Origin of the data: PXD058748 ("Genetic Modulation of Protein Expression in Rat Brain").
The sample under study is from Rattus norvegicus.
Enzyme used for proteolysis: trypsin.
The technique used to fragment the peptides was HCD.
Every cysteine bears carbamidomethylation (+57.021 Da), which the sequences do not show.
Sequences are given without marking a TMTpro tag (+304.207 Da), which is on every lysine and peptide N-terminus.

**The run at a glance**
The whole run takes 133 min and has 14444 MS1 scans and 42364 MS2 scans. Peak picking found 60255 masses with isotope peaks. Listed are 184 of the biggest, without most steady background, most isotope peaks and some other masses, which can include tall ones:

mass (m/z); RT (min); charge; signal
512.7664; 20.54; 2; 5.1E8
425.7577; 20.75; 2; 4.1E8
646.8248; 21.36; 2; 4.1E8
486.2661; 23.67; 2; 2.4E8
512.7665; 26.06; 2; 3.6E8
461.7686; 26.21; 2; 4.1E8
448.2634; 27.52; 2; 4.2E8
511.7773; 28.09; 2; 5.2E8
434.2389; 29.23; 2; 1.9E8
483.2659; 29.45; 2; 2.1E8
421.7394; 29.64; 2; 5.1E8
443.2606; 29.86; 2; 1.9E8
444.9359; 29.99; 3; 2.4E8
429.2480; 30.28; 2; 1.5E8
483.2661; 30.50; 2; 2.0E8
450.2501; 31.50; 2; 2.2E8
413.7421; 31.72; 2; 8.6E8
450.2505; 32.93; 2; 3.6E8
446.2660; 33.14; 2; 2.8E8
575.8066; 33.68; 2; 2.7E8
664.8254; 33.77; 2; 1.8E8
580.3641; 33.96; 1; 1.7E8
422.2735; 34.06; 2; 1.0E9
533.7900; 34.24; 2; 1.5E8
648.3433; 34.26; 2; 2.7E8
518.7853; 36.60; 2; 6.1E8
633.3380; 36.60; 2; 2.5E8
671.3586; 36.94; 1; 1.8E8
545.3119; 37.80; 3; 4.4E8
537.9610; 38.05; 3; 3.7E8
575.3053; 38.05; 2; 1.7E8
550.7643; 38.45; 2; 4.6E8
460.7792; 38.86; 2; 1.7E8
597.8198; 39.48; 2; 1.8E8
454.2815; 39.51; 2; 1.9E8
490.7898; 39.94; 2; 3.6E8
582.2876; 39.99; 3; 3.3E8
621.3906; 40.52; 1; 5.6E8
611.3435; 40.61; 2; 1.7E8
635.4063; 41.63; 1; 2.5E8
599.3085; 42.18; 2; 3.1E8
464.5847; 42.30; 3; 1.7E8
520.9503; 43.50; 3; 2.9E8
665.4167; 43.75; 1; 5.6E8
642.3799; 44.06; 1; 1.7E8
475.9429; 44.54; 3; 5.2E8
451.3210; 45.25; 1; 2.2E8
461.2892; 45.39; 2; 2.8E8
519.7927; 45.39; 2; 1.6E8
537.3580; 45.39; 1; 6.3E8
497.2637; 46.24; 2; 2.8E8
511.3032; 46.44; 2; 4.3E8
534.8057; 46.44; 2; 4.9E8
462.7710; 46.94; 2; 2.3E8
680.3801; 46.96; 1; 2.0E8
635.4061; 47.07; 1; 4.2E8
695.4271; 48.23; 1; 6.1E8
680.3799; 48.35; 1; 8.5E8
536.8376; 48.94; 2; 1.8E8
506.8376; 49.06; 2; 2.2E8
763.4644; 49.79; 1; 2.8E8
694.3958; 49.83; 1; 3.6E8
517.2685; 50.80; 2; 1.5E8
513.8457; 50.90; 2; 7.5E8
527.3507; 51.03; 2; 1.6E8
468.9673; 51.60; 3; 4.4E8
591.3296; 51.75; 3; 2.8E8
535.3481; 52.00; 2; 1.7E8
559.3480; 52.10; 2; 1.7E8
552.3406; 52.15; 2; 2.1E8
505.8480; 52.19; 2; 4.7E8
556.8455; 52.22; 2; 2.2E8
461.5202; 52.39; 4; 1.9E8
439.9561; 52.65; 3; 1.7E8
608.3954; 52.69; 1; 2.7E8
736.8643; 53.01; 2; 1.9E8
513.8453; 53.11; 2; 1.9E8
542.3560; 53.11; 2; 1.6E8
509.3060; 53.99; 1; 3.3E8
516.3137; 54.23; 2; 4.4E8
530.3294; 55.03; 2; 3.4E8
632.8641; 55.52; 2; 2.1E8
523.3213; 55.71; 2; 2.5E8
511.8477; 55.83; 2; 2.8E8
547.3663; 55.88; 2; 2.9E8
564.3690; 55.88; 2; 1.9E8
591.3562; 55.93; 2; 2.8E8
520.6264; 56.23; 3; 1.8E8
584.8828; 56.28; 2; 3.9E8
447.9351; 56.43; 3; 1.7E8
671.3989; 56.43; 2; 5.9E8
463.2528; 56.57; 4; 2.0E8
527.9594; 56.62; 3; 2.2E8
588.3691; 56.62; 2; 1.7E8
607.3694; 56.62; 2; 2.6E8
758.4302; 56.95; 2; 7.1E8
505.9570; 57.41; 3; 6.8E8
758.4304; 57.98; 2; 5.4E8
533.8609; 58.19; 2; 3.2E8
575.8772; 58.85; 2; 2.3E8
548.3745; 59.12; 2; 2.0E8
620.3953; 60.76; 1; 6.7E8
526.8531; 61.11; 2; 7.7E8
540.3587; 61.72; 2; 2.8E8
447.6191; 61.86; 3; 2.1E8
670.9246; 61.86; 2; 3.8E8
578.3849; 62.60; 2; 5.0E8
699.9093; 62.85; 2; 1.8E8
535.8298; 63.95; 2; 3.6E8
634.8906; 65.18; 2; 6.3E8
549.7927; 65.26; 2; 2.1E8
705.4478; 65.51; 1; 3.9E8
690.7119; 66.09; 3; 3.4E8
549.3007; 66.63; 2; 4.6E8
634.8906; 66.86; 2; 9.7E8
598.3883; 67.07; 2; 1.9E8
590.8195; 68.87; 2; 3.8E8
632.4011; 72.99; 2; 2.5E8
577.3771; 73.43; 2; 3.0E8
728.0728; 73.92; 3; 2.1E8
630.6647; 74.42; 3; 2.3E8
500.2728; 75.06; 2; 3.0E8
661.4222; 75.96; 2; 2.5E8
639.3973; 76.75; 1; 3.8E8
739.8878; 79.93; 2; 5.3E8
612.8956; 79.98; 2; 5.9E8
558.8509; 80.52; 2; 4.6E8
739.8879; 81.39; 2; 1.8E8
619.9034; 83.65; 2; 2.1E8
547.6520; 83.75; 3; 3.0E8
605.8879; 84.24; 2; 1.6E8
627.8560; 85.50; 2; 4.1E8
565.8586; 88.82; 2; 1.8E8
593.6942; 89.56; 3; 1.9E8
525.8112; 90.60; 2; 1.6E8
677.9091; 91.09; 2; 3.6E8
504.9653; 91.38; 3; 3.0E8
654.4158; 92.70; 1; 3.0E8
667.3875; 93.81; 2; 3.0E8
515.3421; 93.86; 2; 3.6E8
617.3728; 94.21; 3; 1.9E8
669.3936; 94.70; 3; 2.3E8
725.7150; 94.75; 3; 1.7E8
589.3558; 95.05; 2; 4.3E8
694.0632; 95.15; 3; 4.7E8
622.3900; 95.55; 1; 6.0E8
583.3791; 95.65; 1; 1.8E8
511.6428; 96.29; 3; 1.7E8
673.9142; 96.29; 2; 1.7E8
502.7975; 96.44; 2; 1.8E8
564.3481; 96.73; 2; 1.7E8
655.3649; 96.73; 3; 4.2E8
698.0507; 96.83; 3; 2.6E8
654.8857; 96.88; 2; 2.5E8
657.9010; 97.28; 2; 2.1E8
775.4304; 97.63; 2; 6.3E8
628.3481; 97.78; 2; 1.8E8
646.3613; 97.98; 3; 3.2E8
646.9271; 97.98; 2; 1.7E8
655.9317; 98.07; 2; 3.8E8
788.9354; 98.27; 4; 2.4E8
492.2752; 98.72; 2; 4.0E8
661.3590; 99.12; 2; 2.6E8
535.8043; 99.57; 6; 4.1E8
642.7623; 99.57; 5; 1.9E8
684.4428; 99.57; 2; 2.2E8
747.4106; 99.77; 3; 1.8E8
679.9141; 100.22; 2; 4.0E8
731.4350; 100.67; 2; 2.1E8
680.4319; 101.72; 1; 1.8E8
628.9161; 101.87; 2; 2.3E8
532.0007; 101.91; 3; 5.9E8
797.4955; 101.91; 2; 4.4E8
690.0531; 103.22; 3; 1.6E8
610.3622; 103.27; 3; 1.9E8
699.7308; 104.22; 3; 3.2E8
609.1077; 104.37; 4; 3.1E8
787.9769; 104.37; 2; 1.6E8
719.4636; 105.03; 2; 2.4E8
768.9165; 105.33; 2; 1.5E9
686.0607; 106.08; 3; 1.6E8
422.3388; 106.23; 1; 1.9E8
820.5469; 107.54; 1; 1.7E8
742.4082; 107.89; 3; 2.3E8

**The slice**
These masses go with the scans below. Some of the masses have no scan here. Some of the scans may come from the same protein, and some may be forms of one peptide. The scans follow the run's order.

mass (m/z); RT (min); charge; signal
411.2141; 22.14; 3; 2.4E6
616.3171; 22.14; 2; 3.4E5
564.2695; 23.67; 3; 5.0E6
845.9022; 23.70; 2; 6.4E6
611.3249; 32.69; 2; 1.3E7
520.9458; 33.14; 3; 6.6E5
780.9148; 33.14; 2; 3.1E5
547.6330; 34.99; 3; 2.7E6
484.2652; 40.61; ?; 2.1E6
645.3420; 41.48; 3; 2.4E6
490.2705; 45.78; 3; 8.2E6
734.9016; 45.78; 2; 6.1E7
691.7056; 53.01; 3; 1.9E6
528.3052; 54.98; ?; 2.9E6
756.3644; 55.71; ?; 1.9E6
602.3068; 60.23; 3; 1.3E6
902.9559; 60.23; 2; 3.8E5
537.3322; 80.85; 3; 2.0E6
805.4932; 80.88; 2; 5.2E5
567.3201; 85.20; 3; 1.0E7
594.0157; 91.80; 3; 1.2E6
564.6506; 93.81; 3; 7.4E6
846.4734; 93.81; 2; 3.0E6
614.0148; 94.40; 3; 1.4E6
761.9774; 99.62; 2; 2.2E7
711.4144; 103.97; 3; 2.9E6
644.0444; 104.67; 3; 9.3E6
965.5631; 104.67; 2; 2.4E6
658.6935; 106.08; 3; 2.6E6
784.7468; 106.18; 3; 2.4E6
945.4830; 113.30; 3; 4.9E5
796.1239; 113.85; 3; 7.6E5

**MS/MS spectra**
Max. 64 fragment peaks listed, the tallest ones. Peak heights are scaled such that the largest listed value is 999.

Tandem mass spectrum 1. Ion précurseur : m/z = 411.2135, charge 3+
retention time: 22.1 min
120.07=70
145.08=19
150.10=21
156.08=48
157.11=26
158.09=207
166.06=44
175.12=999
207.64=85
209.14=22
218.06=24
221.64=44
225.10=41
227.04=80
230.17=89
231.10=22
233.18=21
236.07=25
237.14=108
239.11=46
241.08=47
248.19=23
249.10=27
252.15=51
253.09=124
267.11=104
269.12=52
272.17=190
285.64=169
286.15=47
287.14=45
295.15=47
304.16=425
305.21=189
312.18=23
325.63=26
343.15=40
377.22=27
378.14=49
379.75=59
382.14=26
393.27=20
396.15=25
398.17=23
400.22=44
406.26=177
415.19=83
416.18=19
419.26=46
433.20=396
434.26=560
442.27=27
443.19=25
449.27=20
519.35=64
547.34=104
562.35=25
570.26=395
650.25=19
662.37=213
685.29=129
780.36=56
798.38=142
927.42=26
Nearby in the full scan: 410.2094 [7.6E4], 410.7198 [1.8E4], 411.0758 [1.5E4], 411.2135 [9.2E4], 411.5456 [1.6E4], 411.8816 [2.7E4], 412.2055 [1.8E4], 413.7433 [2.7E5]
Proposed sequence: ELDHEER
How sure: highly likely
Source protein: FAT atypical cadherin 1 (Fat1, A0A8I6AQL3)
Peak assignments: y1-H2O 157.11 | y1-NH3 158.09 | y1 175.12 | DH-CO internal 225.10 | HE-CO internal 239.11 | HE-H2O internal 249.10 | DH internal 253.09 | HE internal 267.11 | y4 2+ 285.64 | y2-H2O 286.15 | y2-NH3 287.14 | y2 304.16 | tag ion 305.21 | y5 2+ 343.15 | HEE-H2O internal 378.14 | DHE internal 382.14 | HEE internal 396.15 | b4 2+ 400.22 | a1 406.26 | y3-H2O 415.19 | y3-NH3 416.18 | y3 433.20 | b1 434.26 | a2 519.35 | b2 547.34 | y4 570.26 | b3 662.37 | y5 685.29 | y6-H2O 780.36 | y6 798.38

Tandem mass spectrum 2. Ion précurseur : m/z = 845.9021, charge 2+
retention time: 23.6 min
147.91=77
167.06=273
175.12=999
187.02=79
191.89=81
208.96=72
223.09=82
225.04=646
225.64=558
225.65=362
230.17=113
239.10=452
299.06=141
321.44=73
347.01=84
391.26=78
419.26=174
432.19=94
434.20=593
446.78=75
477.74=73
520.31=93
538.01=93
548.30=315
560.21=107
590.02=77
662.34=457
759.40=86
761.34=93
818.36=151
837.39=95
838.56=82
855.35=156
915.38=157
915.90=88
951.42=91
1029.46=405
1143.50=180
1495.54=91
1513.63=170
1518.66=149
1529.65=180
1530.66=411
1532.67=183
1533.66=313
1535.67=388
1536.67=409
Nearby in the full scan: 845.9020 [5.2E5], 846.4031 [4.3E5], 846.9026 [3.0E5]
Proposed sequence: NENPNGPTEGSDR
How sure: almost certain
Source protein: Lysophosphatidic acid receptor 1 (Lpar1, P61794)
Peak assignments: y1 175.12 | a1 391.26 | b1 419.26 | y4 434.20 | a2 520.31 | b2 548.30 | b3 662.34 | b4 759.40 | y7 761.34 | y8 818.36 | prec-NH3 2+ 837.39 | y9-NH3 915.38 | y10 1029.46 | y11 1143.50

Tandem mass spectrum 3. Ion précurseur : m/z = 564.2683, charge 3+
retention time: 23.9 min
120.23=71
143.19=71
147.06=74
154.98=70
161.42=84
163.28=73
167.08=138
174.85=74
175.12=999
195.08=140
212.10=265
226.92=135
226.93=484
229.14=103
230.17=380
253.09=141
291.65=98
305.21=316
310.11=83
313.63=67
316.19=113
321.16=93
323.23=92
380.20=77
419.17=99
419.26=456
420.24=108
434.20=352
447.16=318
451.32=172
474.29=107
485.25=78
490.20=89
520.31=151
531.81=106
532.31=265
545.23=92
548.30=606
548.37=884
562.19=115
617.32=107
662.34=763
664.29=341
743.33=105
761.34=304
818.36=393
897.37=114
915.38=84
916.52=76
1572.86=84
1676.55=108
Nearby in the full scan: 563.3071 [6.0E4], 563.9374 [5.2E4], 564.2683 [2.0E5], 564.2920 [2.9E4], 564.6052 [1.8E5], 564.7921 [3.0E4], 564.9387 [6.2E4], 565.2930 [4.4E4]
Same neutral mass as scan 2, in a different charge state and at about the same time. The peaks in common include that scan's b1, b2, b3, y1, y4, y7 and y8.
Proposed sequence: NENPNGPTEGSDR
How sure: highly likely
Source protein: Lysophosphatidic acid receptor 1 (Lpar1, P61794)
Peak assignments: y1 175.12 | NP internal 212.10 | tag ion 305.21 | b1 419.26 | y4 434.20 | a2 520.31 | y5-H2O 545.23 | b2 548.30 | b3 662.34 | y6 664.29 | y7-H2O 743.33 | y7 761.34 | y8 818.36 | y9-NH3 915.38

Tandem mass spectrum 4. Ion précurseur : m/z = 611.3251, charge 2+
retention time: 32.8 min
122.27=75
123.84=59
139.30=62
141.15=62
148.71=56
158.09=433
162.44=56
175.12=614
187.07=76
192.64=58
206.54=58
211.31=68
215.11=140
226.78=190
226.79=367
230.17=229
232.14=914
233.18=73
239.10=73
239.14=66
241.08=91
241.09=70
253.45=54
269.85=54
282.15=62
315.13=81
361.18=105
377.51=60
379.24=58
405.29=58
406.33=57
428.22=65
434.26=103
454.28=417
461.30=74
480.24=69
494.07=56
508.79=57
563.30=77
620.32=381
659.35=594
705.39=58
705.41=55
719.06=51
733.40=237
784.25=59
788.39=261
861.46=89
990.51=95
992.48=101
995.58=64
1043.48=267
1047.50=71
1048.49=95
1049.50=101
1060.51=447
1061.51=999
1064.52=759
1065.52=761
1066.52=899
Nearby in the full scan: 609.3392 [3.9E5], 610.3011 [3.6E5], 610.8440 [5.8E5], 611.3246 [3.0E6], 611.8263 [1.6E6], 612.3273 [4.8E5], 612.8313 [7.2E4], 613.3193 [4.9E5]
Proposed sequence: EEGLQEGR
How sure: almost certain
Source protein: Coiled-coil domain containing 177 (Ccdc177, D4A8V2)
Peak assignments: y1-NH3 158.09 | y1 175.12 | y2-NH3 215.11 | y2 232.14 | QEG internal 315.13 | y3 361.18 | EGLQ internal 428.22 | b1 434.26 | b2 563.30 | b3 620.32 | y6 659.35 | a4 705.41 | b4 733.40 | y7 788.39 | b5 861.46 | b6 990.51

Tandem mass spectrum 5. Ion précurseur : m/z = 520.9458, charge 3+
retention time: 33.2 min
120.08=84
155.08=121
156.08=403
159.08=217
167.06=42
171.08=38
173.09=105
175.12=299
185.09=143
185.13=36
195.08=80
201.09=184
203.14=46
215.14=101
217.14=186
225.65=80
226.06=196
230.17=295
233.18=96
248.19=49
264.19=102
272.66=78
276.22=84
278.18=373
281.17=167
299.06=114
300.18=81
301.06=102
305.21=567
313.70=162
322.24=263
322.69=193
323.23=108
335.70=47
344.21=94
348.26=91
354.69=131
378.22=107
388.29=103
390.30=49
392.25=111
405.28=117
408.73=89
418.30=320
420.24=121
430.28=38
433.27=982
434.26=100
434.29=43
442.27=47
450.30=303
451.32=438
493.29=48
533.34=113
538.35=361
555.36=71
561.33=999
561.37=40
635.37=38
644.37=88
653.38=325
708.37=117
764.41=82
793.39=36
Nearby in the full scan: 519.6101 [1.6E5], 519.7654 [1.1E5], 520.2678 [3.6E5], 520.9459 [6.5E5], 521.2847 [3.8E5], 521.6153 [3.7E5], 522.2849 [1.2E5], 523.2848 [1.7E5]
Proposed sequence: QQM(ox)AEDSK
How sure: almost certain
Source protein: Formin-binding protein 1 (Fnbp1, Q8R511)
Peak assignments: tag ion 305.21 | a1 405.28 | b1 433.27 | y1-NH3 434.29 | y1 451.32 | a2 533.34 | y2 538.35 | b2 561.33 | y3-H2O 635.37 | b3-CH4SO 644.37 | y3 653.38 | b3 708.37 | y4-H2O 764.41

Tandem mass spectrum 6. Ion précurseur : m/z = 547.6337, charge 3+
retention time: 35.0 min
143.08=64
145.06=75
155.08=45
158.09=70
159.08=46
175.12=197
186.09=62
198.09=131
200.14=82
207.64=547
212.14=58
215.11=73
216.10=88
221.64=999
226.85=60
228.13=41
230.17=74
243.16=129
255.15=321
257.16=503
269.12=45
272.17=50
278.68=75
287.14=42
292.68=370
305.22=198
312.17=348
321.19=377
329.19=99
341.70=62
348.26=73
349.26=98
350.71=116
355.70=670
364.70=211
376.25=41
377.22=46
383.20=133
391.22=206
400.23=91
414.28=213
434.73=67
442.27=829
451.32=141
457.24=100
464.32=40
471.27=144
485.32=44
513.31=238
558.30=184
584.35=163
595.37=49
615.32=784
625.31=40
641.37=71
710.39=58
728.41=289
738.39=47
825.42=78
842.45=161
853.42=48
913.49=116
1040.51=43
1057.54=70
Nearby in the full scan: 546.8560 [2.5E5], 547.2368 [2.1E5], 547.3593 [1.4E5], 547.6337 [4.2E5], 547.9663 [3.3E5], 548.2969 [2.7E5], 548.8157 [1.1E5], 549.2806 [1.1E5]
Proposed sequence: HAAGSANLGSAAGPR
How sure: almost certain
Source protein: Leucine repeat adapter protein 25 (Fam89b, Q566R4)
Peak assignments: AA internal 143.08 | GS internal 145.06 | GP internal 155.08 | y1-NH3 158.09 | SA internal 159.08 | y1 175.12 | AN internal 186.09 | AGS-H2O internal 198.09 | NL-CO internal 200.14 | AGS internal 216.10 | b1 2+ 221.64 | NL internal 228.13 | y2-NH3 255.15 | b2 2+ 257.16 | y2 272.17 | AAGS internal 287.14 | b3 2+ 292.68 | tag ion 305.22 | y3-NH3 312.17 | b4 2+ 321.19 | y3 329.19 | b5-H2O 2+ 355.70 | b5 2+ 364.70 | y4-NH3 383.20 | b6-H2O 2+ 391.22 | y4 400.23 | a1 414.28 | b1 442.27 | b7 2+ 457.24 | y5 471.27 | a2 485.32 | b2 513.31 | y6 558.30 | b3 584.35 | y7 615.32 | b4 641.37 | b5-H2O 710.39 | b5 728.41 | y9-NH3 825.42 | y9 842.45 | b7 913.49 | y12-NH3 1040.51 | y12 1057.54

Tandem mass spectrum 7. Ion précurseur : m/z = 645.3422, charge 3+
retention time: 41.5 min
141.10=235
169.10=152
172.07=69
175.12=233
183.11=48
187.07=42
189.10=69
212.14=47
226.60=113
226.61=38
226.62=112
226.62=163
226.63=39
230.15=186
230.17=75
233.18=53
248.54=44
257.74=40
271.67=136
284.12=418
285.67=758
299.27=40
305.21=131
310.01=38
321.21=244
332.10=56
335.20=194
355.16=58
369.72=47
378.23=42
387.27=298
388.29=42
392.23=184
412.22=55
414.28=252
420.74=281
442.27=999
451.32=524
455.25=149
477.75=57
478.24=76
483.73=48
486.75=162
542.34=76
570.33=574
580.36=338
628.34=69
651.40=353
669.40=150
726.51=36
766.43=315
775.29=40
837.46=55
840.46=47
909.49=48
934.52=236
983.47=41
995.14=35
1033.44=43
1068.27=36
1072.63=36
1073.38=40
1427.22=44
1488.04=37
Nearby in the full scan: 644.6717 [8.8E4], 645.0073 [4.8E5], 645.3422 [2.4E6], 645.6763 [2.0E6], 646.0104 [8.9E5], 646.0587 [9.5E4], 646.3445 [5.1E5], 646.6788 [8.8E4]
Proposed sequence: HQVNGCPADAEK
How sure: almost certain
Source protein: KIAA1549 homolog (Kiaa1549, D3Z9D0)
Peak assignments: PA-CO internal 141.10 | PA internal 169.10 | NG internal 172.07 | AD internal 187.07 | PAD internal 284.12 | b2 2+ 285.67 | tag ion 305.21 | NGC internal 332.10 | b3 2+ 335.20 | PADA internal 355.16 | b4 2+ 392.23 | b5-NH3 2+ 412.22 | a1 414.28 | b5 2+ 420.74 | b1 442.27 | y1 451.32 | a2 542.34 | b2 570.33 | y2 580.36 | y3 651.40 | b3 669.40 | y4 766.43 | y5 837.46 | b5 840.46 | y6 934.52 | b6-NH3 983.47

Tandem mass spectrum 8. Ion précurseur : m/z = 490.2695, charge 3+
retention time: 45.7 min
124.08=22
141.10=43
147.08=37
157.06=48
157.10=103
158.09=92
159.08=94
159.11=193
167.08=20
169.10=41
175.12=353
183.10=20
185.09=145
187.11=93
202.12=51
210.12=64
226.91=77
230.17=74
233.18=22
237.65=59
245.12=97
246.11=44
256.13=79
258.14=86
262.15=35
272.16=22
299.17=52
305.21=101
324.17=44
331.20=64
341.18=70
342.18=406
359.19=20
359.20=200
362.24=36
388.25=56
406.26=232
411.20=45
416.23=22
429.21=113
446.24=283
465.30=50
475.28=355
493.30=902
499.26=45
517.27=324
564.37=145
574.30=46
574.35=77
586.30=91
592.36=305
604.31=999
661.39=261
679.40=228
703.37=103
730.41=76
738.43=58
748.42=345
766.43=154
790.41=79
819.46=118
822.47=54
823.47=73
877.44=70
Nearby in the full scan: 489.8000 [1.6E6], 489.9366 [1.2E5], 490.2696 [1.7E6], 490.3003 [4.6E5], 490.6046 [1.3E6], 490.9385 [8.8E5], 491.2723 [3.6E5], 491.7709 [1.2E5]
Proposed sequence: TSVSSVSASPSR
How sure: almost certain
Source protein: Neurofilament heavy polypeptide (Nefh, P16884)
Peak assignments: SP-CO internal 157.10 | y1-NH3 158.09 | SA internal 159.08 | SV-CO internal 159.11 | SP-H2O internal 167.08 | SV-H2O internal 169.10 | y1 175.12 | SP internal 185.09 | SV internal 187.11 | y2-NH3 245.12 | SAS internal 246.11 | ASP internal 256.13 | y2 262.15 | tag ion 305.21 | y3-NH3 342.18 | y3 359.20 | b1 406.26 | y4-NH3 429.21 | y4 446.24 | a2 465.30 | b2-H2O 475.28 | b2 493.30 | y5-H2O 499.26 | y5 517.27 | a3 564.37 | b3-H2O 574.35 | y6-H2O 586.30 | b3 592.36 | y6 604.31 | b4-H2O 661.39 | b4 679.40 | y7 703.37 | a5 738.43 | b5-H2O 748.42 | b5 766.43 | y8 790.41 | y9 877.44

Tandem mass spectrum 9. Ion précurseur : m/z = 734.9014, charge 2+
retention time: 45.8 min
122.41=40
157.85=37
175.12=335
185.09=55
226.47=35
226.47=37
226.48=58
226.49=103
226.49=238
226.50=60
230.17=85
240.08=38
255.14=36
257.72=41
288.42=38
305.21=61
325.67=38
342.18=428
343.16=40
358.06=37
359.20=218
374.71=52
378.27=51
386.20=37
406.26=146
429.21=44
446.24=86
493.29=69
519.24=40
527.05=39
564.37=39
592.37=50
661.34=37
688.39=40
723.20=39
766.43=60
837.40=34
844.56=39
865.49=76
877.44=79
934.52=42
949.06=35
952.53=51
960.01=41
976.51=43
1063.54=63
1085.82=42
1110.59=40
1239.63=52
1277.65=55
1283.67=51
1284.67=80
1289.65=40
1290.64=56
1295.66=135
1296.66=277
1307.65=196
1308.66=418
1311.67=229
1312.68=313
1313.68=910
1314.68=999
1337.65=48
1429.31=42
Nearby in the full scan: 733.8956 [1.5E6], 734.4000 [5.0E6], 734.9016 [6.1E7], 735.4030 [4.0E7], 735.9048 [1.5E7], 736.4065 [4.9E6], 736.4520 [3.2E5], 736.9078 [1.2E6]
Same neutral mass as scan 8, at another charge and at about the same time. Shared peaks include that scan's b1, b2, b3, b5, y1, y3, y4 and y9.
Proposed sequence: TSVSSVSASPSR
How sure: almost certain
Source protein: Neurofilament heavy polypeptide (Nefh, P16884)
Peak assignments: y1 175.12 | tag ion 305.21 | y3-NH3 342.18 | SASP internal 343.16 | y3 359.20 | a1 378.27 | b1 406.26 | y4-NH3 429.21 | y4 446.24 | b2 493.29 | a3 564.37 | b3 592.37 | b5 766.43 | b6 865.49 | y9 877.44 | b7-H2O 934.52 | b7 952.53 | y10 976.51 | y11 1063.54 | b9 1110.59

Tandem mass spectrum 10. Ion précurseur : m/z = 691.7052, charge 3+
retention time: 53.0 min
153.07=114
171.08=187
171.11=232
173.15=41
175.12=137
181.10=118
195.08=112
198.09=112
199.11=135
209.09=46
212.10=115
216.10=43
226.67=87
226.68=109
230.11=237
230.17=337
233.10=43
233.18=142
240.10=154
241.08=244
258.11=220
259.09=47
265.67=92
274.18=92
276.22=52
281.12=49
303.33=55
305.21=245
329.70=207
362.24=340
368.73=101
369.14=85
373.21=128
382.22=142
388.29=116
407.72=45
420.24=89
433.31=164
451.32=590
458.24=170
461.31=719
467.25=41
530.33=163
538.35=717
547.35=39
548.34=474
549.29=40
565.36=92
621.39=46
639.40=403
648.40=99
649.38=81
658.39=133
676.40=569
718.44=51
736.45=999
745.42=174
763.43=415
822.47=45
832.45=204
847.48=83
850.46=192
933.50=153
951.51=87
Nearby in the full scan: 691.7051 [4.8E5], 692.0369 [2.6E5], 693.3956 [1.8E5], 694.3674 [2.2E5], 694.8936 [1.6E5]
Proposed sequence: GVSQSSTQEEPTSK
How sure: almost certain
Source protein: Pre-mRNA-splicing factor CWC22 homolog (LOC134479416, A0ABK0LKE9)
Peak assignments: PT-CO internal 171.11 | PT-H2O internal 181.10 | SQ-H2O internal 198.09 | PT internal 199.11 | TQ-H2O internal 212.10 | SQ internal 216.10 | TQ internal 230.11 | QE-H2O internal 240.10 | EE-H2O internal 241.08 | QE internal 258.11 | EE internal 259.09 | tag ion 305.21 | b1 362.24 | y4 2+ 368.73 | a2 433.31 | y1 451.32 | b2 461.31 | b3-H2O 530.33 | y2 538.35 | b3 548.34 | y3-H2O 621.39 | y3 639.40 | a4 648.40 | b4-H2O 658.39 | b4 676.40 | y4-H2O 718.44 | y4 736.45 | b5-H2O 745.42 | b5 763.43 | a6 822.47 | b6-H2O 832.45 | y5-H2O 847.48 | b6 850.46 | b7-H2O 933.50 | b7 951.51

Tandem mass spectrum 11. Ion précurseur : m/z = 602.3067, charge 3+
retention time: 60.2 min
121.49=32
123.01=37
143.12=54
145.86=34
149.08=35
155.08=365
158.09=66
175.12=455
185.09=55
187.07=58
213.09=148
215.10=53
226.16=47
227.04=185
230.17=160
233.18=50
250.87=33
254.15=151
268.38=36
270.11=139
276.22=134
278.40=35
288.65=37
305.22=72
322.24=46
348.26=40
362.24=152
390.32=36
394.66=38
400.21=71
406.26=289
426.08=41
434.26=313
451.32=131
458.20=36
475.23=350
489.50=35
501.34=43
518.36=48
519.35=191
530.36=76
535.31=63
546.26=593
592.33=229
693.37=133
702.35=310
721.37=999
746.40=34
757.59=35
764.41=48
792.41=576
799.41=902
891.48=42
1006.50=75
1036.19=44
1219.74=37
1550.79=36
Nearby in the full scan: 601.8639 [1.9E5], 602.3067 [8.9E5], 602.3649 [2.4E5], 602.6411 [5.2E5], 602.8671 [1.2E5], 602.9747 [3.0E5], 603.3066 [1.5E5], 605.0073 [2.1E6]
Proposed sequence: ETGEAVDPGVAGAGDR
How sure: almost certain
Source protein: Glutamate-rich 5 (Erich5, F1M6T7)
Peak assignments: PG internal 155.08 | y1-NH3 158.09 | y1 175.12 | DP-CO internal 185.09 | GE internal 187.07 | DP internal 213.09 | VD internal 215.10 | PGV internal 254.15 | DPG internal 270.11 | tag ion 305.22 | y9 2+ 400.21 | a1 406.26 | b1 434.26 | y5-NH3 458.20 | y5 475.23 | b2 535.31 | y6 546.26 | b3 592.33 | a4 693.37 | y8 702.35 | b4 721.37 | a5 764.41 | b5 792.41 | y9 799.41 | b6 891.48 | b7 1006.50

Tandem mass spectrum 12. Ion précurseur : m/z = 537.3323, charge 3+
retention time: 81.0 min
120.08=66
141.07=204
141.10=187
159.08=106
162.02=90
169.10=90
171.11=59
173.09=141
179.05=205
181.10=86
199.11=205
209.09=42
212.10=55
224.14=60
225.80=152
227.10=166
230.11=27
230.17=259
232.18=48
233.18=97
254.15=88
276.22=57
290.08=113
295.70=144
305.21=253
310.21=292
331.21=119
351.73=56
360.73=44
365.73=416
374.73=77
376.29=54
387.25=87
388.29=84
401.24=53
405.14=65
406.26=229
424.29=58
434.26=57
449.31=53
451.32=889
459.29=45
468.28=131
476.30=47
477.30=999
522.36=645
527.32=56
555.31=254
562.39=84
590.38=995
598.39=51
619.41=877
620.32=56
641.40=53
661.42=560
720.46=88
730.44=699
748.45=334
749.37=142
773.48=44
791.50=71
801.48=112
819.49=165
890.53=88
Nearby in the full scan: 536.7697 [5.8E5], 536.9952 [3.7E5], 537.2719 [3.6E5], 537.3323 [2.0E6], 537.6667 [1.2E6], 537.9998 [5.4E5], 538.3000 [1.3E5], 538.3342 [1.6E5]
Proposed sequence: TALASAATPAK
How sure: almost certain
Source protein: Formin 2 (Fmn2, A0A8I6AUE2)
Peak assignments: AS-H2O internal 141.07 | PA-CO internal 141.10 | AS internal 159.08 | PA internal 169.10 | TP-CO internal 171.11 | AT internal 173.09 | TP-H2O internal 181.10 | TP internal 199.11 | ASA-H2O internal 212.10 | ASA internal 230.11 | tag ion 305.21 | y3 2+ 310.21 | y4-H2O 2+ 351.73 | y4 2+ 360.73 | y5-H2O 2+ 387.25 | b1 406.26 | a2 449.31 | y1 451.32 | b2-H2O 459.29 | b2 477.30 | y2 522.36 | a3 562.39 | b3 590.38 | y3 619.41 | b4 661.42 | y4 720.46 | b5-H2O 730.44 | b5 748.45 | y5-H2O 773.48 | y5 791.50 | b6-H2O 801.48 | b6 819.49 | b7 890.53

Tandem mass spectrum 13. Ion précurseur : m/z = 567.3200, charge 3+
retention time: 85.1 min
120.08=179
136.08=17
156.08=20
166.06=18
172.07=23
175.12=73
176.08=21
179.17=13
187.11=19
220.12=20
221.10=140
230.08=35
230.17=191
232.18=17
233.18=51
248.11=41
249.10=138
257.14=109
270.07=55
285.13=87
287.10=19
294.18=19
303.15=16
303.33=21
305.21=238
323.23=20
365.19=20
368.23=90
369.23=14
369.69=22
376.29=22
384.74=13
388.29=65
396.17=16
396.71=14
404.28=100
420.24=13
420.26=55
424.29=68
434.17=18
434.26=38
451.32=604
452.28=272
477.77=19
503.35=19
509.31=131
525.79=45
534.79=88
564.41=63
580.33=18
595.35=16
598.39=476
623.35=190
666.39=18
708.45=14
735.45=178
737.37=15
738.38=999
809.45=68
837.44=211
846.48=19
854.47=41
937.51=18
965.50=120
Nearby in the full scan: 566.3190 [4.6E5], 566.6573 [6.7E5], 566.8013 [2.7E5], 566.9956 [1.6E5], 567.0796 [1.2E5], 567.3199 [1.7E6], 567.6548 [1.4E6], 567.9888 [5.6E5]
Proposed sequence: FGNDVQHFK
How sure: almost certain
Source protein: Growth factor receptor-bound protein 2 (Grb2, P62994)
Peak assignments: imm(F) 120.08 | GN internal 172.07 | ND internal 230.08 | HF-CO internal 257.14 | HF internal 285.13 | GND internal 287.10 | tag ion 305.21 | VQH internal 365.19 | y3 2+ 368.23 | a1 424.29 | y1 451.32 | b1 452.28 | b2 509.31 | a3 595.35 | y2 598.39 | b3 623.35 | y3 735.45 | b4 738.38 | a5 809.45 | b5 837.44 | y4-NH3 846.48 | a6 937.51 | b6 965.50

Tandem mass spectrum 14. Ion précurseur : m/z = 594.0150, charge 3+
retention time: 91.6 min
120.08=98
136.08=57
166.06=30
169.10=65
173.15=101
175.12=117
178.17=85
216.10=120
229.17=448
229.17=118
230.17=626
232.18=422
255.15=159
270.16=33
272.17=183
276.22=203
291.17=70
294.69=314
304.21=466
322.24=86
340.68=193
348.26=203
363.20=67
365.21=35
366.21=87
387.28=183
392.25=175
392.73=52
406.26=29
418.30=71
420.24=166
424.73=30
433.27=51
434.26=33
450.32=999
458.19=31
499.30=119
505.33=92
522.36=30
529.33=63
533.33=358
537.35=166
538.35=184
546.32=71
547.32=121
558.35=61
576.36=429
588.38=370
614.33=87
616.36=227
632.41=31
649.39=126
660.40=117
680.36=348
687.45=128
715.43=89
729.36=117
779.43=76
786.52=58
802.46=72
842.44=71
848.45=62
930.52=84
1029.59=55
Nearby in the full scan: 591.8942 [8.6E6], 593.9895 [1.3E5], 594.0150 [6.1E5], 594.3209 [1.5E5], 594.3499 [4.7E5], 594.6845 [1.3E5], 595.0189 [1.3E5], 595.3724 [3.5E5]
Proposed sequence: DLM(ox)VSQVVHK
How sure: almost certain
Source protein: Serine protease inhibitor A3N (Serpina3n, P09006)
Peak assignments: y2 2+ 294.69 | a1 392.25 | b1 420.24 | a2 505.33 | b2 533.33 | y2 588.38 | b3-CH4SO 616.36 | b3 680.36 | y3 687.45 | b4-CH4SO 715.43 | b4 779.43 | y4 786.52 | b5-CH4SO 802.46 | b5-H2O 848.45 | b6-CH4SO 930.52 | b7-CH4SO 1029.59

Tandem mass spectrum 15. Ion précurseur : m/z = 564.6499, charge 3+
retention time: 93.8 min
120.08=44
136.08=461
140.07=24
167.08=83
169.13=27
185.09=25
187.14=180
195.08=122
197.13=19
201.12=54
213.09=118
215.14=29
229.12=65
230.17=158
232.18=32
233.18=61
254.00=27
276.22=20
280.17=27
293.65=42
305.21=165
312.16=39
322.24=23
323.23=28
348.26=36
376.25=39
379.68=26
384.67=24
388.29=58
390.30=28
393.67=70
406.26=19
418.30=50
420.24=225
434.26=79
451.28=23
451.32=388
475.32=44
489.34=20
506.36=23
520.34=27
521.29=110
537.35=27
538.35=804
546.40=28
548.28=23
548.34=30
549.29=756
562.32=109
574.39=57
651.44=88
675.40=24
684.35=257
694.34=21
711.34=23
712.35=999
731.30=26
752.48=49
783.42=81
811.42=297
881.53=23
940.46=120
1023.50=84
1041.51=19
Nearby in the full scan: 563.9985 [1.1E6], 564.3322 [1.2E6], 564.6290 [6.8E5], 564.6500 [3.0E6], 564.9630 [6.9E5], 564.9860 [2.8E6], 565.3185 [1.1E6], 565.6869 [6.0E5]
Proposed sequence: DEYVETLSK
How sure: almost certain
Source protein: Vacuolar protein sorting-associated protein 52 homolog (Vps52, O55166)
Peak assignments: imm(Y) 136.08 | TL-CO internal 187.14 | TL-H2O internal 197.13 | LS internal 201.12 | TL internal 215.14 | VE internal 229.12 | tag ion 305.21 | b1 420.24 | y1 451.32 | y2-H2O 520.34 | a2 521.29 | y2 538.35 | b2 549.29 | y3 651.44 | a3 684.35 | b3-H2O 694.34 | b3 712.35 | y4 752.48 | a4 783.42 | b4 811.42 | y5 881.53 | b5 940.46 | b6-H2O 1023.50 | b6 1041.51

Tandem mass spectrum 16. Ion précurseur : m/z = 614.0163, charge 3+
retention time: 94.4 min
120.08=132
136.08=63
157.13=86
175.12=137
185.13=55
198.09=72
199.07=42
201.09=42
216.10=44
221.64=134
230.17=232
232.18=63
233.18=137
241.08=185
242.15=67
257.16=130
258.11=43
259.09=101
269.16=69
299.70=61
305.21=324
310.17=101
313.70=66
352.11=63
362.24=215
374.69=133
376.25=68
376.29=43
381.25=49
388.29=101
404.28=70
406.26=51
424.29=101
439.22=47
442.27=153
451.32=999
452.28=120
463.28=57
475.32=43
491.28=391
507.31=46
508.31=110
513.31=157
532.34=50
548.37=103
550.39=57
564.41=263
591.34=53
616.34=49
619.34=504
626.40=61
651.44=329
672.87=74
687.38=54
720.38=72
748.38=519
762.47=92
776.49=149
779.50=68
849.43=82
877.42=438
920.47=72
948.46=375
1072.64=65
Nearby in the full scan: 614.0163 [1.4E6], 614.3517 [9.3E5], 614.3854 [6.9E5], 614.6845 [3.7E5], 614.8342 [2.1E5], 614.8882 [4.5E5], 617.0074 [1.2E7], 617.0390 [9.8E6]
Proposed sequence: GEQEEALQSLK
How sure: almost certain
Source protein: Interferon-induced protein with tetratricopeptide repeats 1 (Ifit1, F1LPS6)
Peak assignments: AL-CO internal 157.13 | AL internal 185.13 | QS-H2O internal 198.09 | EA internal 201.09 | QS internal 216.10 | EE-H2O internal 241.08 | LQ internal 242.15 | EQ internal 258.11 | EE internal 259.09 | tag ion 305.21 | b1 362.24 | y4-H2O 2+ 381.25 | y1 451.32 | a2 463.28 | b2 491.28 | y2 564.41 | a3 591.34 | b3 619.34 | y3 651.44 | a4 720.38 | b4 748.38 | y4-NH3 762.47 | y4 779.50 | a5 849.43 | b5 877.42 | a6 920.47 | b6 948.46

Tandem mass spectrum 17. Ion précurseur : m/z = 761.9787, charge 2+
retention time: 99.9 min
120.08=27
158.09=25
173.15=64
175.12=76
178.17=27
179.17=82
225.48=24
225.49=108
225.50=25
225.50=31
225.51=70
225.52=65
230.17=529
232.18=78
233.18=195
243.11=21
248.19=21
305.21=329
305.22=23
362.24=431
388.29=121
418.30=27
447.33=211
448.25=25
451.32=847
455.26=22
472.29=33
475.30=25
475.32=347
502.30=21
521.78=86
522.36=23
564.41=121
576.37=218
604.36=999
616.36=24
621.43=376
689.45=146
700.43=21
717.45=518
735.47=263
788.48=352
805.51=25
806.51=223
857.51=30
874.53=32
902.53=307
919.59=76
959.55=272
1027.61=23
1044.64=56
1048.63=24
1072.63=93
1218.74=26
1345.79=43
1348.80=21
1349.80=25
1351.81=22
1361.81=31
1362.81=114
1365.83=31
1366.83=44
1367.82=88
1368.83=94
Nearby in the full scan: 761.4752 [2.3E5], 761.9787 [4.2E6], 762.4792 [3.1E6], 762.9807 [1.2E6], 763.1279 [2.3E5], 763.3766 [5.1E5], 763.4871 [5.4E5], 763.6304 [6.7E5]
Proposed sequence: GLELANGIK
How sure: almost certain
Source protein: Insulin-degrading enzyme (Ide, P35559)
Peak assignments: ANG internal 243.11 | tag ion 305.21 | b1 362.24 | a2 447.33 | y1 451.32 | b2 475.32 | y2 564.41 | a3 576.37 | b3 604.36 | y3 621.43 | a4 689.45 | b4 717.45 | y4 735.47 | b5 788.48 | y5 806.51 | a6 874.53 | b6 902.53 | y6 919.59 | b7 959.55 | a8 1044.64 | y7 1048.63 | b8 1072.63

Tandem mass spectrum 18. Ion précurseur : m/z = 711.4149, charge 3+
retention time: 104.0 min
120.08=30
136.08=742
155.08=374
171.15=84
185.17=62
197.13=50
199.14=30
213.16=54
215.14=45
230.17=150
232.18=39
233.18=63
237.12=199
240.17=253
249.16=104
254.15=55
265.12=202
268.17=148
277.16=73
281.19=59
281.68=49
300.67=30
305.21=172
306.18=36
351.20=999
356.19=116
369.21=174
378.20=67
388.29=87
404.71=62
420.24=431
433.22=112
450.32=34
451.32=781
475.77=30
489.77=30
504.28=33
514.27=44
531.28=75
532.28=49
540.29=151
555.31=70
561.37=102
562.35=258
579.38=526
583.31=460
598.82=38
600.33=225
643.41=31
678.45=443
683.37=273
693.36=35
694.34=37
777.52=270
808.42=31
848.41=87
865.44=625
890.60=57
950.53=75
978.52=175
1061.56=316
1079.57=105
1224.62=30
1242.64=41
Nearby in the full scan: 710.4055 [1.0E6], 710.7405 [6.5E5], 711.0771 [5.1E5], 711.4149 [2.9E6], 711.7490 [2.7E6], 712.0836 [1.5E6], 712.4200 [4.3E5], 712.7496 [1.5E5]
Proposed sequence: DYQPGITYIVVQK
How sure: almost certain
Source protein: Protein argonaute-1 (Ago1, A0A8I5Y871)
Peak assignments: imm(Y) 136.08 | PG internal 155.08 | VV-CO internal 171.15 | IV-CO internal 185.17 | IT-H2O internal 197.13 | VV internal 199.14 | IV internal 213.16 | IT internal 215.14 | TY-CO internal 237.12 | YI-CO internal 249.16 | TY internal 265.12 | PGI internal 268.17 | YI internal 277.16 | y2-NH3 2+ 281.68 | tag ion 305.21 | PGIT internal 369.21 | ITY internal 378.20 | b1 420.24 | y1 451.32 | PGITY internal 532.28 | a2 555.31 | y2-H2O 561.37 | y2-NH3 562.35 | y2 579.38 | b2 583.31 | y3 678.45 | a3 683.37 | b3-H2O 693.36 | b3-NH3 694.34 | y4 777.52 | b4 808.42 | b5-NH3 848.41 | b5 865.44 | y5 890.60 | a6 950.53 | b6 978.52 | b7-H2O 1061.56 | b7 1079.57 | b8-H2O 1224.62 | b8 1242.64

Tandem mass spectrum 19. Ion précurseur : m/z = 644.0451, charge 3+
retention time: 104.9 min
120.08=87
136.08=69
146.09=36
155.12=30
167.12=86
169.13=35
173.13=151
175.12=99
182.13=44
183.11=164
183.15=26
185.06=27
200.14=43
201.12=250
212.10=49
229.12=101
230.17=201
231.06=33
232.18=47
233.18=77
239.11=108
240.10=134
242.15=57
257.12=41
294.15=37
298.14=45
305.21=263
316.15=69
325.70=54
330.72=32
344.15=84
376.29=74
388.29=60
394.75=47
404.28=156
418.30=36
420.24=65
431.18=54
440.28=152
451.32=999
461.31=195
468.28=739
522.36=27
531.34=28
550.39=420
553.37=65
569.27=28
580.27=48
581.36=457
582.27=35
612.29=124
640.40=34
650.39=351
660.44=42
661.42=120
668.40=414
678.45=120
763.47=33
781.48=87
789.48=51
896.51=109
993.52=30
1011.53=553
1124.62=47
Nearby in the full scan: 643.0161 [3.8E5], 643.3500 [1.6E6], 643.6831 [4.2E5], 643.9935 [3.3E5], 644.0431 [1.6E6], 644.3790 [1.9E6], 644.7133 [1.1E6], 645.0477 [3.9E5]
Proposed sequence: YISLDDLQQVK
How sure: almost certain
Source protein: Glycerophosphocholine cholinephosphodiesterase ENPP6 (Enpp6, B0BND0)
Peak assignments: imm(Y) 136.08 | IS-CO internal 173.13 | IS-H2O internal 183.11 | IS internal 201.12 | LD internal 229.12 | DD internal 231.06 | LQ internal 242.15 | QQ internal 257.12 | SLD-H2O internal 298.14 | tag ion 305.21 | SLD internal 316.15 | LDD internal 344.15 | SLDD internal 431.18 | a1 440.28 | y1 451.32 | b1 468.28 | y2 550.39 | a2 553.37 | b2 581.36 | a3 640.40 | b3-H2O 650.39 | y3-H2O 660.44 | y3-NH3 661.42 | b3 668.40 | y3 678.45 | b4-H2O 763.47 | b4 781.48 | y4-NH3 789.48 | b5 896.51 | b6-H2O 993.52 | b6 1011.53 | b7 1124.62

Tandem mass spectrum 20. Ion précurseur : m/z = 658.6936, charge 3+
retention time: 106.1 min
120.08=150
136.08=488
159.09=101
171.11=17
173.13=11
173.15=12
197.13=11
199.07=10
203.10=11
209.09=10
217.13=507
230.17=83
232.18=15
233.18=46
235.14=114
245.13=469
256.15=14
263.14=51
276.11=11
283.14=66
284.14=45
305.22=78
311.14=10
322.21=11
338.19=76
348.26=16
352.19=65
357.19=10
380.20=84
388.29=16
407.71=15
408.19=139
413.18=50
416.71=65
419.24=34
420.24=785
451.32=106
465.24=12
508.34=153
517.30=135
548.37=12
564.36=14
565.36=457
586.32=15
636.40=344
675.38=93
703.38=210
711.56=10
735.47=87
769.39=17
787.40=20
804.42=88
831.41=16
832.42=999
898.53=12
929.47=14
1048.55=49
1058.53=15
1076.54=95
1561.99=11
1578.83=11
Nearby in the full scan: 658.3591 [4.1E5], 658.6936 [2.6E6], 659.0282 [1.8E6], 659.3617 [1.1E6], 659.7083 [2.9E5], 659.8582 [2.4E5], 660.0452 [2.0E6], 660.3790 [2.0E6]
Proposed sequence: DPWEPFYVAGGK
How sure: almost certain
Source protein: Beta-1,4-glucuronyltransferase 1 (B4gat1, D3ZHA1)
Peak assignments: imm(F) 120.08 | imm(Y) 136.08 | imm(W) 159.09 | VA internal 171.11 | PF-CO internal 217.13 | YV-CO internal 235.14 | PF internal 245.13 | PW-CO internal 256.15 | YV internal 263.14 | FY-CO internal 283.14 | PW internal 284.14 | tag ion 305.22 | FY internal 311.14 | PFY internal 408.19 | PWE internal 413.18 | b1 420.24 | y1 451.32 | y2 508.34 | b2 517.30 | y3 565.36 | y4 636.40 | a3 675.38 | b3 703.38 | y5 735.47 | a4 804.42 | b4 832.42 | y6 898.53 | b5 929.47 | a6 1048.55 | b6-H2O 1058.53 | b6 1076.54

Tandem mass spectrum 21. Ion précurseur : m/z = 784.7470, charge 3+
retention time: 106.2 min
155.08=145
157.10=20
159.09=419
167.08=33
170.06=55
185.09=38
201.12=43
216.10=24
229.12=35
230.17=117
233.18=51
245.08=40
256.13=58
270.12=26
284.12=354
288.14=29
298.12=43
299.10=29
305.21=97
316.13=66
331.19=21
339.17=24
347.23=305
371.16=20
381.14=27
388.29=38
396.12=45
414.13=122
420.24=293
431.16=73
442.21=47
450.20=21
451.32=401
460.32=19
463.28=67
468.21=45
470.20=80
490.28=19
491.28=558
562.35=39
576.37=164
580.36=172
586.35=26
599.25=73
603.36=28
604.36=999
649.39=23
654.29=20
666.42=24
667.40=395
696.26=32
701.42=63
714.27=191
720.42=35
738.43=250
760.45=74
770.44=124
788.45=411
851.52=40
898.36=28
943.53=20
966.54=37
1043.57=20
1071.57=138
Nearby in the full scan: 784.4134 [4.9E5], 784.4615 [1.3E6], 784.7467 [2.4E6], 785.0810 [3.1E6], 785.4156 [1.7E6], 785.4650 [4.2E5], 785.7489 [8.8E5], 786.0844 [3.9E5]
Proposed sequence: DALPSPGEWEDLASEK
How sure: almost certain
Source protein: Similar to nuclear receptor coactivator 7 (Predicted), isoform CRA_b (RGD1566426_predicted, A6JUS2)
Peak assignments: PG internal 155.08 | PS-CO internal 157.10 | imm(W) 159.09 | PS-H2O internal 167.08 | PS internal 185.09 | DL-CO internal 201.12 | DL internal 229.12 | ED internal 245.08 | PGE internal 284.12 | EW-CO internal 288.14 | EW-H2O internal 298.12 | tag ion 305.21 | EW internal 316.13 | PSPG internal 339.17 | SPGE internal 371.16 | b1 420.24 | WED internal 431.16 | y1 451.32 | a2 463.28 | PSPGE internal 468.21 | PGEW internal 470.20 | b2 491.28 | y2-H2O 562.35 | a3 576.37 | y2 580.36 | b3-H2O 586.35 | PGEWE internal 599.25 | b3 604.36 | y3-H2O 649.39 | PSPGEW internal 654.29 | y3 667.40 | b4 701.42 | PGEWED internal 714.27 | y4-H2O 720.42 | y4 738.43 | a5 760.45 | b5-H2O 770.44 | b5 788.45 | y5 851.52 | y6 966.54 | a8 1043.57 | b8 1071.57

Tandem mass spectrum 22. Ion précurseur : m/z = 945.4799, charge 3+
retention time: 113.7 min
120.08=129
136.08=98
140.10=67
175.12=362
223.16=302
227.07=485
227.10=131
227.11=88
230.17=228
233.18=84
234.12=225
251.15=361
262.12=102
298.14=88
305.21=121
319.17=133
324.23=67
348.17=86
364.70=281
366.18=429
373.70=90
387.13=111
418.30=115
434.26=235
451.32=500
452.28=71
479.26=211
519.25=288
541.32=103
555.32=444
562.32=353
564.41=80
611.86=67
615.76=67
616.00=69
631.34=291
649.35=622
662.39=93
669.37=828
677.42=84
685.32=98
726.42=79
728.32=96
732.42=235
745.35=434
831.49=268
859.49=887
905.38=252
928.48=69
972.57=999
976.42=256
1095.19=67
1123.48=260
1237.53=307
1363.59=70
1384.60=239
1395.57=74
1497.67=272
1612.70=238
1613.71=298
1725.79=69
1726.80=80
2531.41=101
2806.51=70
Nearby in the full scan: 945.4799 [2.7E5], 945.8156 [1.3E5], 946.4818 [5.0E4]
Proposed sequence: EQSPLLHLDLFNFACPEAEGSR
How sure: almost certain
Source protein: Coiled-coil domain containing 177 (Ccdc177, D4A8V2)
Peak assignments: imm(F) 120.08 | y1 175.12 | LH-CO internal 223.16 | PE internal 227.10 | FN-CO internal 234.12 | LH internal 251.15 | FN internal 262.12 | PEA internal 298.14 | tag ion 305.21 | y3 319.17 | PLL internal 324.23 | HLD internal 366.18 | CPE internal 387.13 | b1 434.26 | LHLD internal 479.26 | y5 519.25 | b7 2+ 555.32 | b2 562.32 | b8 2+ 611.86 | b3-H2O 631.34 | b3 649.35 | b9 2+ 669.37 | y7-NH3 728.32 | y7 745.35 | a5 831.49 | b5 859.49 | y8 905.38 | b6 972.57 | y9 976.42 | y10 1123.48 | y11 1237.53 | y12 1384.60 | y13 1497.67 | y14 1612.70 | y14 13C 1613.71 | y15 1725.79 | y15 13C 1726.80

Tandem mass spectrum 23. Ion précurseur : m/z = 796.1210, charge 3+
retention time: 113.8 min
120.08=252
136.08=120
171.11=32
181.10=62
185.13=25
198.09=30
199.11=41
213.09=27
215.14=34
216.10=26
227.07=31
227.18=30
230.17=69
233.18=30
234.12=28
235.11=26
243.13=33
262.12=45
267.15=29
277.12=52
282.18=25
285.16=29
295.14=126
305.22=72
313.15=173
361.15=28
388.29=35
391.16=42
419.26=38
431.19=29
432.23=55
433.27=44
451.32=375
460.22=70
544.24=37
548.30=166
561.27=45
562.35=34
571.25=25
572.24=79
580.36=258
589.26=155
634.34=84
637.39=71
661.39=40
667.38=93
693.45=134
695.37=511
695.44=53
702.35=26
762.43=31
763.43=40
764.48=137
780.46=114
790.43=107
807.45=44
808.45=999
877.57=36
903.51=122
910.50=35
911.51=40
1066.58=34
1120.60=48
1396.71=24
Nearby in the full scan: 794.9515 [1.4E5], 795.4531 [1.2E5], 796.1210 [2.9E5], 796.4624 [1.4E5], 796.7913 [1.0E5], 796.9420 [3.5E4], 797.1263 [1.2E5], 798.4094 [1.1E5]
Proposed sequence: NEFIPTNFEILALEK
How sure: almost certain
Source protein: Insulin-degrading enzyme (Ide, P35559)
Peak assignments: imm(F) 120.08 | PT-CO internal 171.11 | PT-H2O internal 181.10 | LA internal 185.13 | TN-H2O internal 198.09 | PT internal 199.11 | EI-CO internal 215.14 | TN internal 216.10 | IL internal 227.18 | NF-CO internal 234.12 | EI internal 243.13 | NF internal 262.12 | EF internal 277.12 | PTN-H2O internal 295.14 | tag ion 305.22 | PTN internal 313.15 | NFE internal 391.16 | b1 419.26 | y1 451.32 | PTNF internal 460.22 | b2 548.30 | y2-H2O 562.35 | y2 580.36 | PTNFE internal 589.26 | a3 667.38 | y3 693.45 | b3 695.37 | PTNFEI internal 702.35 | y4 764.48 | a4 780.46 | b4 808.45 | y5 877.57 | b7 1120.60 | b9 1396.71

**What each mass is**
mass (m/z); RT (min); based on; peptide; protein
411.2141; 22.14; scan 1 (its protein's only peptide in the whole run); ELDHEER; Fat1 (rests on one peptide)
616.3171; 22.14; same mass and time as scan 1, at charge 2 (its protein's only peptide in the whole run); ELDHEER; Fat1 (rests on one peptide)
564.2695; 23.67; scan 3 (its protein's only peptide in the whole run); NENPNGPTEGSDR; Lpar1 (rests on one peptide)
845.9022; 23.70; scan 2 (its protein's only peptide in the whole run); NENPNGPTEGSDR; Lpar1 (rests on one peptide)
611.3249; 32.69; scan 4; EEGLQEGR; Ccdc177
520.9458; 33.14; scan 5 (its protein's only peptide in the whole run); QQM(ox)AEDSK; Fnbp1 (rests on one peptide)
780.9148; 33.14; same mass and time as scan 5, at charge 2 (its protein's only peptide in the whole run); QQM(ox)AEDSK; Fnbp1 (rests on one peptide)
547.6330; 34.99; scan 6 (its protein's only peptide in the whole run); HAAGSANLGSAAGPR; Fam89b (rests on one peptide)
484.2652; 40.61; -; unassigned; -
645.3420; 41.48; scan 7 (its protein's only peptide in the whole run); HQVNGCPADAEK; KIAA1549 homolog (D3Z9D0) (rests on one peptide)
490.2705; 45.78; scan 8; TSVSSVSASPSR; Nefh
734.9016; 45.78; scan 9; TSVSSVSASPSR; Nefh
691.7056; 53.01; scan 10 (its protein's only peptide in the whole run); GVSQSSTQEEPTSK; Pre-mRNA-splicing factor CWC22 homolog (A0ABK0LKE9) (rests on one peptide)
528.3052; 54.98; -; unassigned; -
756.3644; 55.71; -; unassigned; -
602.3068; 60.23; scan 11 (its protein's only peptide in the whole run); ETGEAVDPGVAGAGDR; Erich5 (rests on one peptide)
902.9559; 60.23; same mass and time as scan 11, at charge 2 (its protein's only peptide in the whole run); ETGEAVDPGVAGAGDR; Erich5 (rests on one peptide)
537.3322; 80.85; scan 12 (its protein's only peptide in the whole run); TALASAATPAK; Fmn2 (rests on one peptide)
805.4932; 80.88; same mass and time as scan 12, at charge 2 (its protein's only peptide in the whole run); TALASAATPAK; Fmn2 (rests on one peptide)
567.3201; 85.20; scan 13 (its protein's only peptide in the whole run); FGNDVQHFK; Grb2 (rests on one peptide)
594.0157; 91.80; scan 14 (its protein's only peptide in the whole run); DLM(ox)VSQVVHK; Serpina3n (rests on one peptide)
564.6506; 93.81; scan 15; DEYVETLSK; Vps52
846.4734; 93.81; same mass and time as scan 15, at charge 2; DEYVETLSK; Vps52
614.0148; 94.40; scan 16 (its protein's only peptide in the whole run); GEQEEALQSLK; Ifit1 (rests on one peptide)
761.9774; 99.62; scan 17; GLELANGIK; Ide
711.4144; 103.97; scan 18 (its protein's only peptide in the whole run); DYQPGITYIVVQK; Ago1 (rests on one peptide)
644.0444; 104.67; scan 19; YISLDDLQQVK; Enpp6
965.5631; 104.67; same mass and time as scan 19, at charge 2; YISLDDLQQVK; Enpp6
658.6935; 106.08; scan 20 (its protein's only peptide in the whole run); DPWEPFYVAGGK; B4gat1 (rests on one peptide)
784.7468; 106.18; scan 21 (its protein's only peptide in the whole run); DALPSPGEWEDLASEK; Similar to nuclear receptor coactivator 7 (Predicted), isoform CRA_b (A6JUS2) (rests on one peptide)
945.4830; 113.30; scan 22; EQSPLLHLDLFNFACPEAEGSR; Ccdc177
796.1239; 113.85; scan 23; NEFIPTNFEILALEK; Ide

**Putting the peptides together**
- Scans 4 and 22: 2 peptides of Coiled-coil domain containing 177 (Ccdc177, D4A8V2). These scans cover residues 64-85 and 460-467 of its 702 residues.
- Scans 17 and 23: 2 peptides of Insulin-degrading enzyme (Ide, P35559). These scans cover residues 66-74 and 528-542 of its 1019 residues.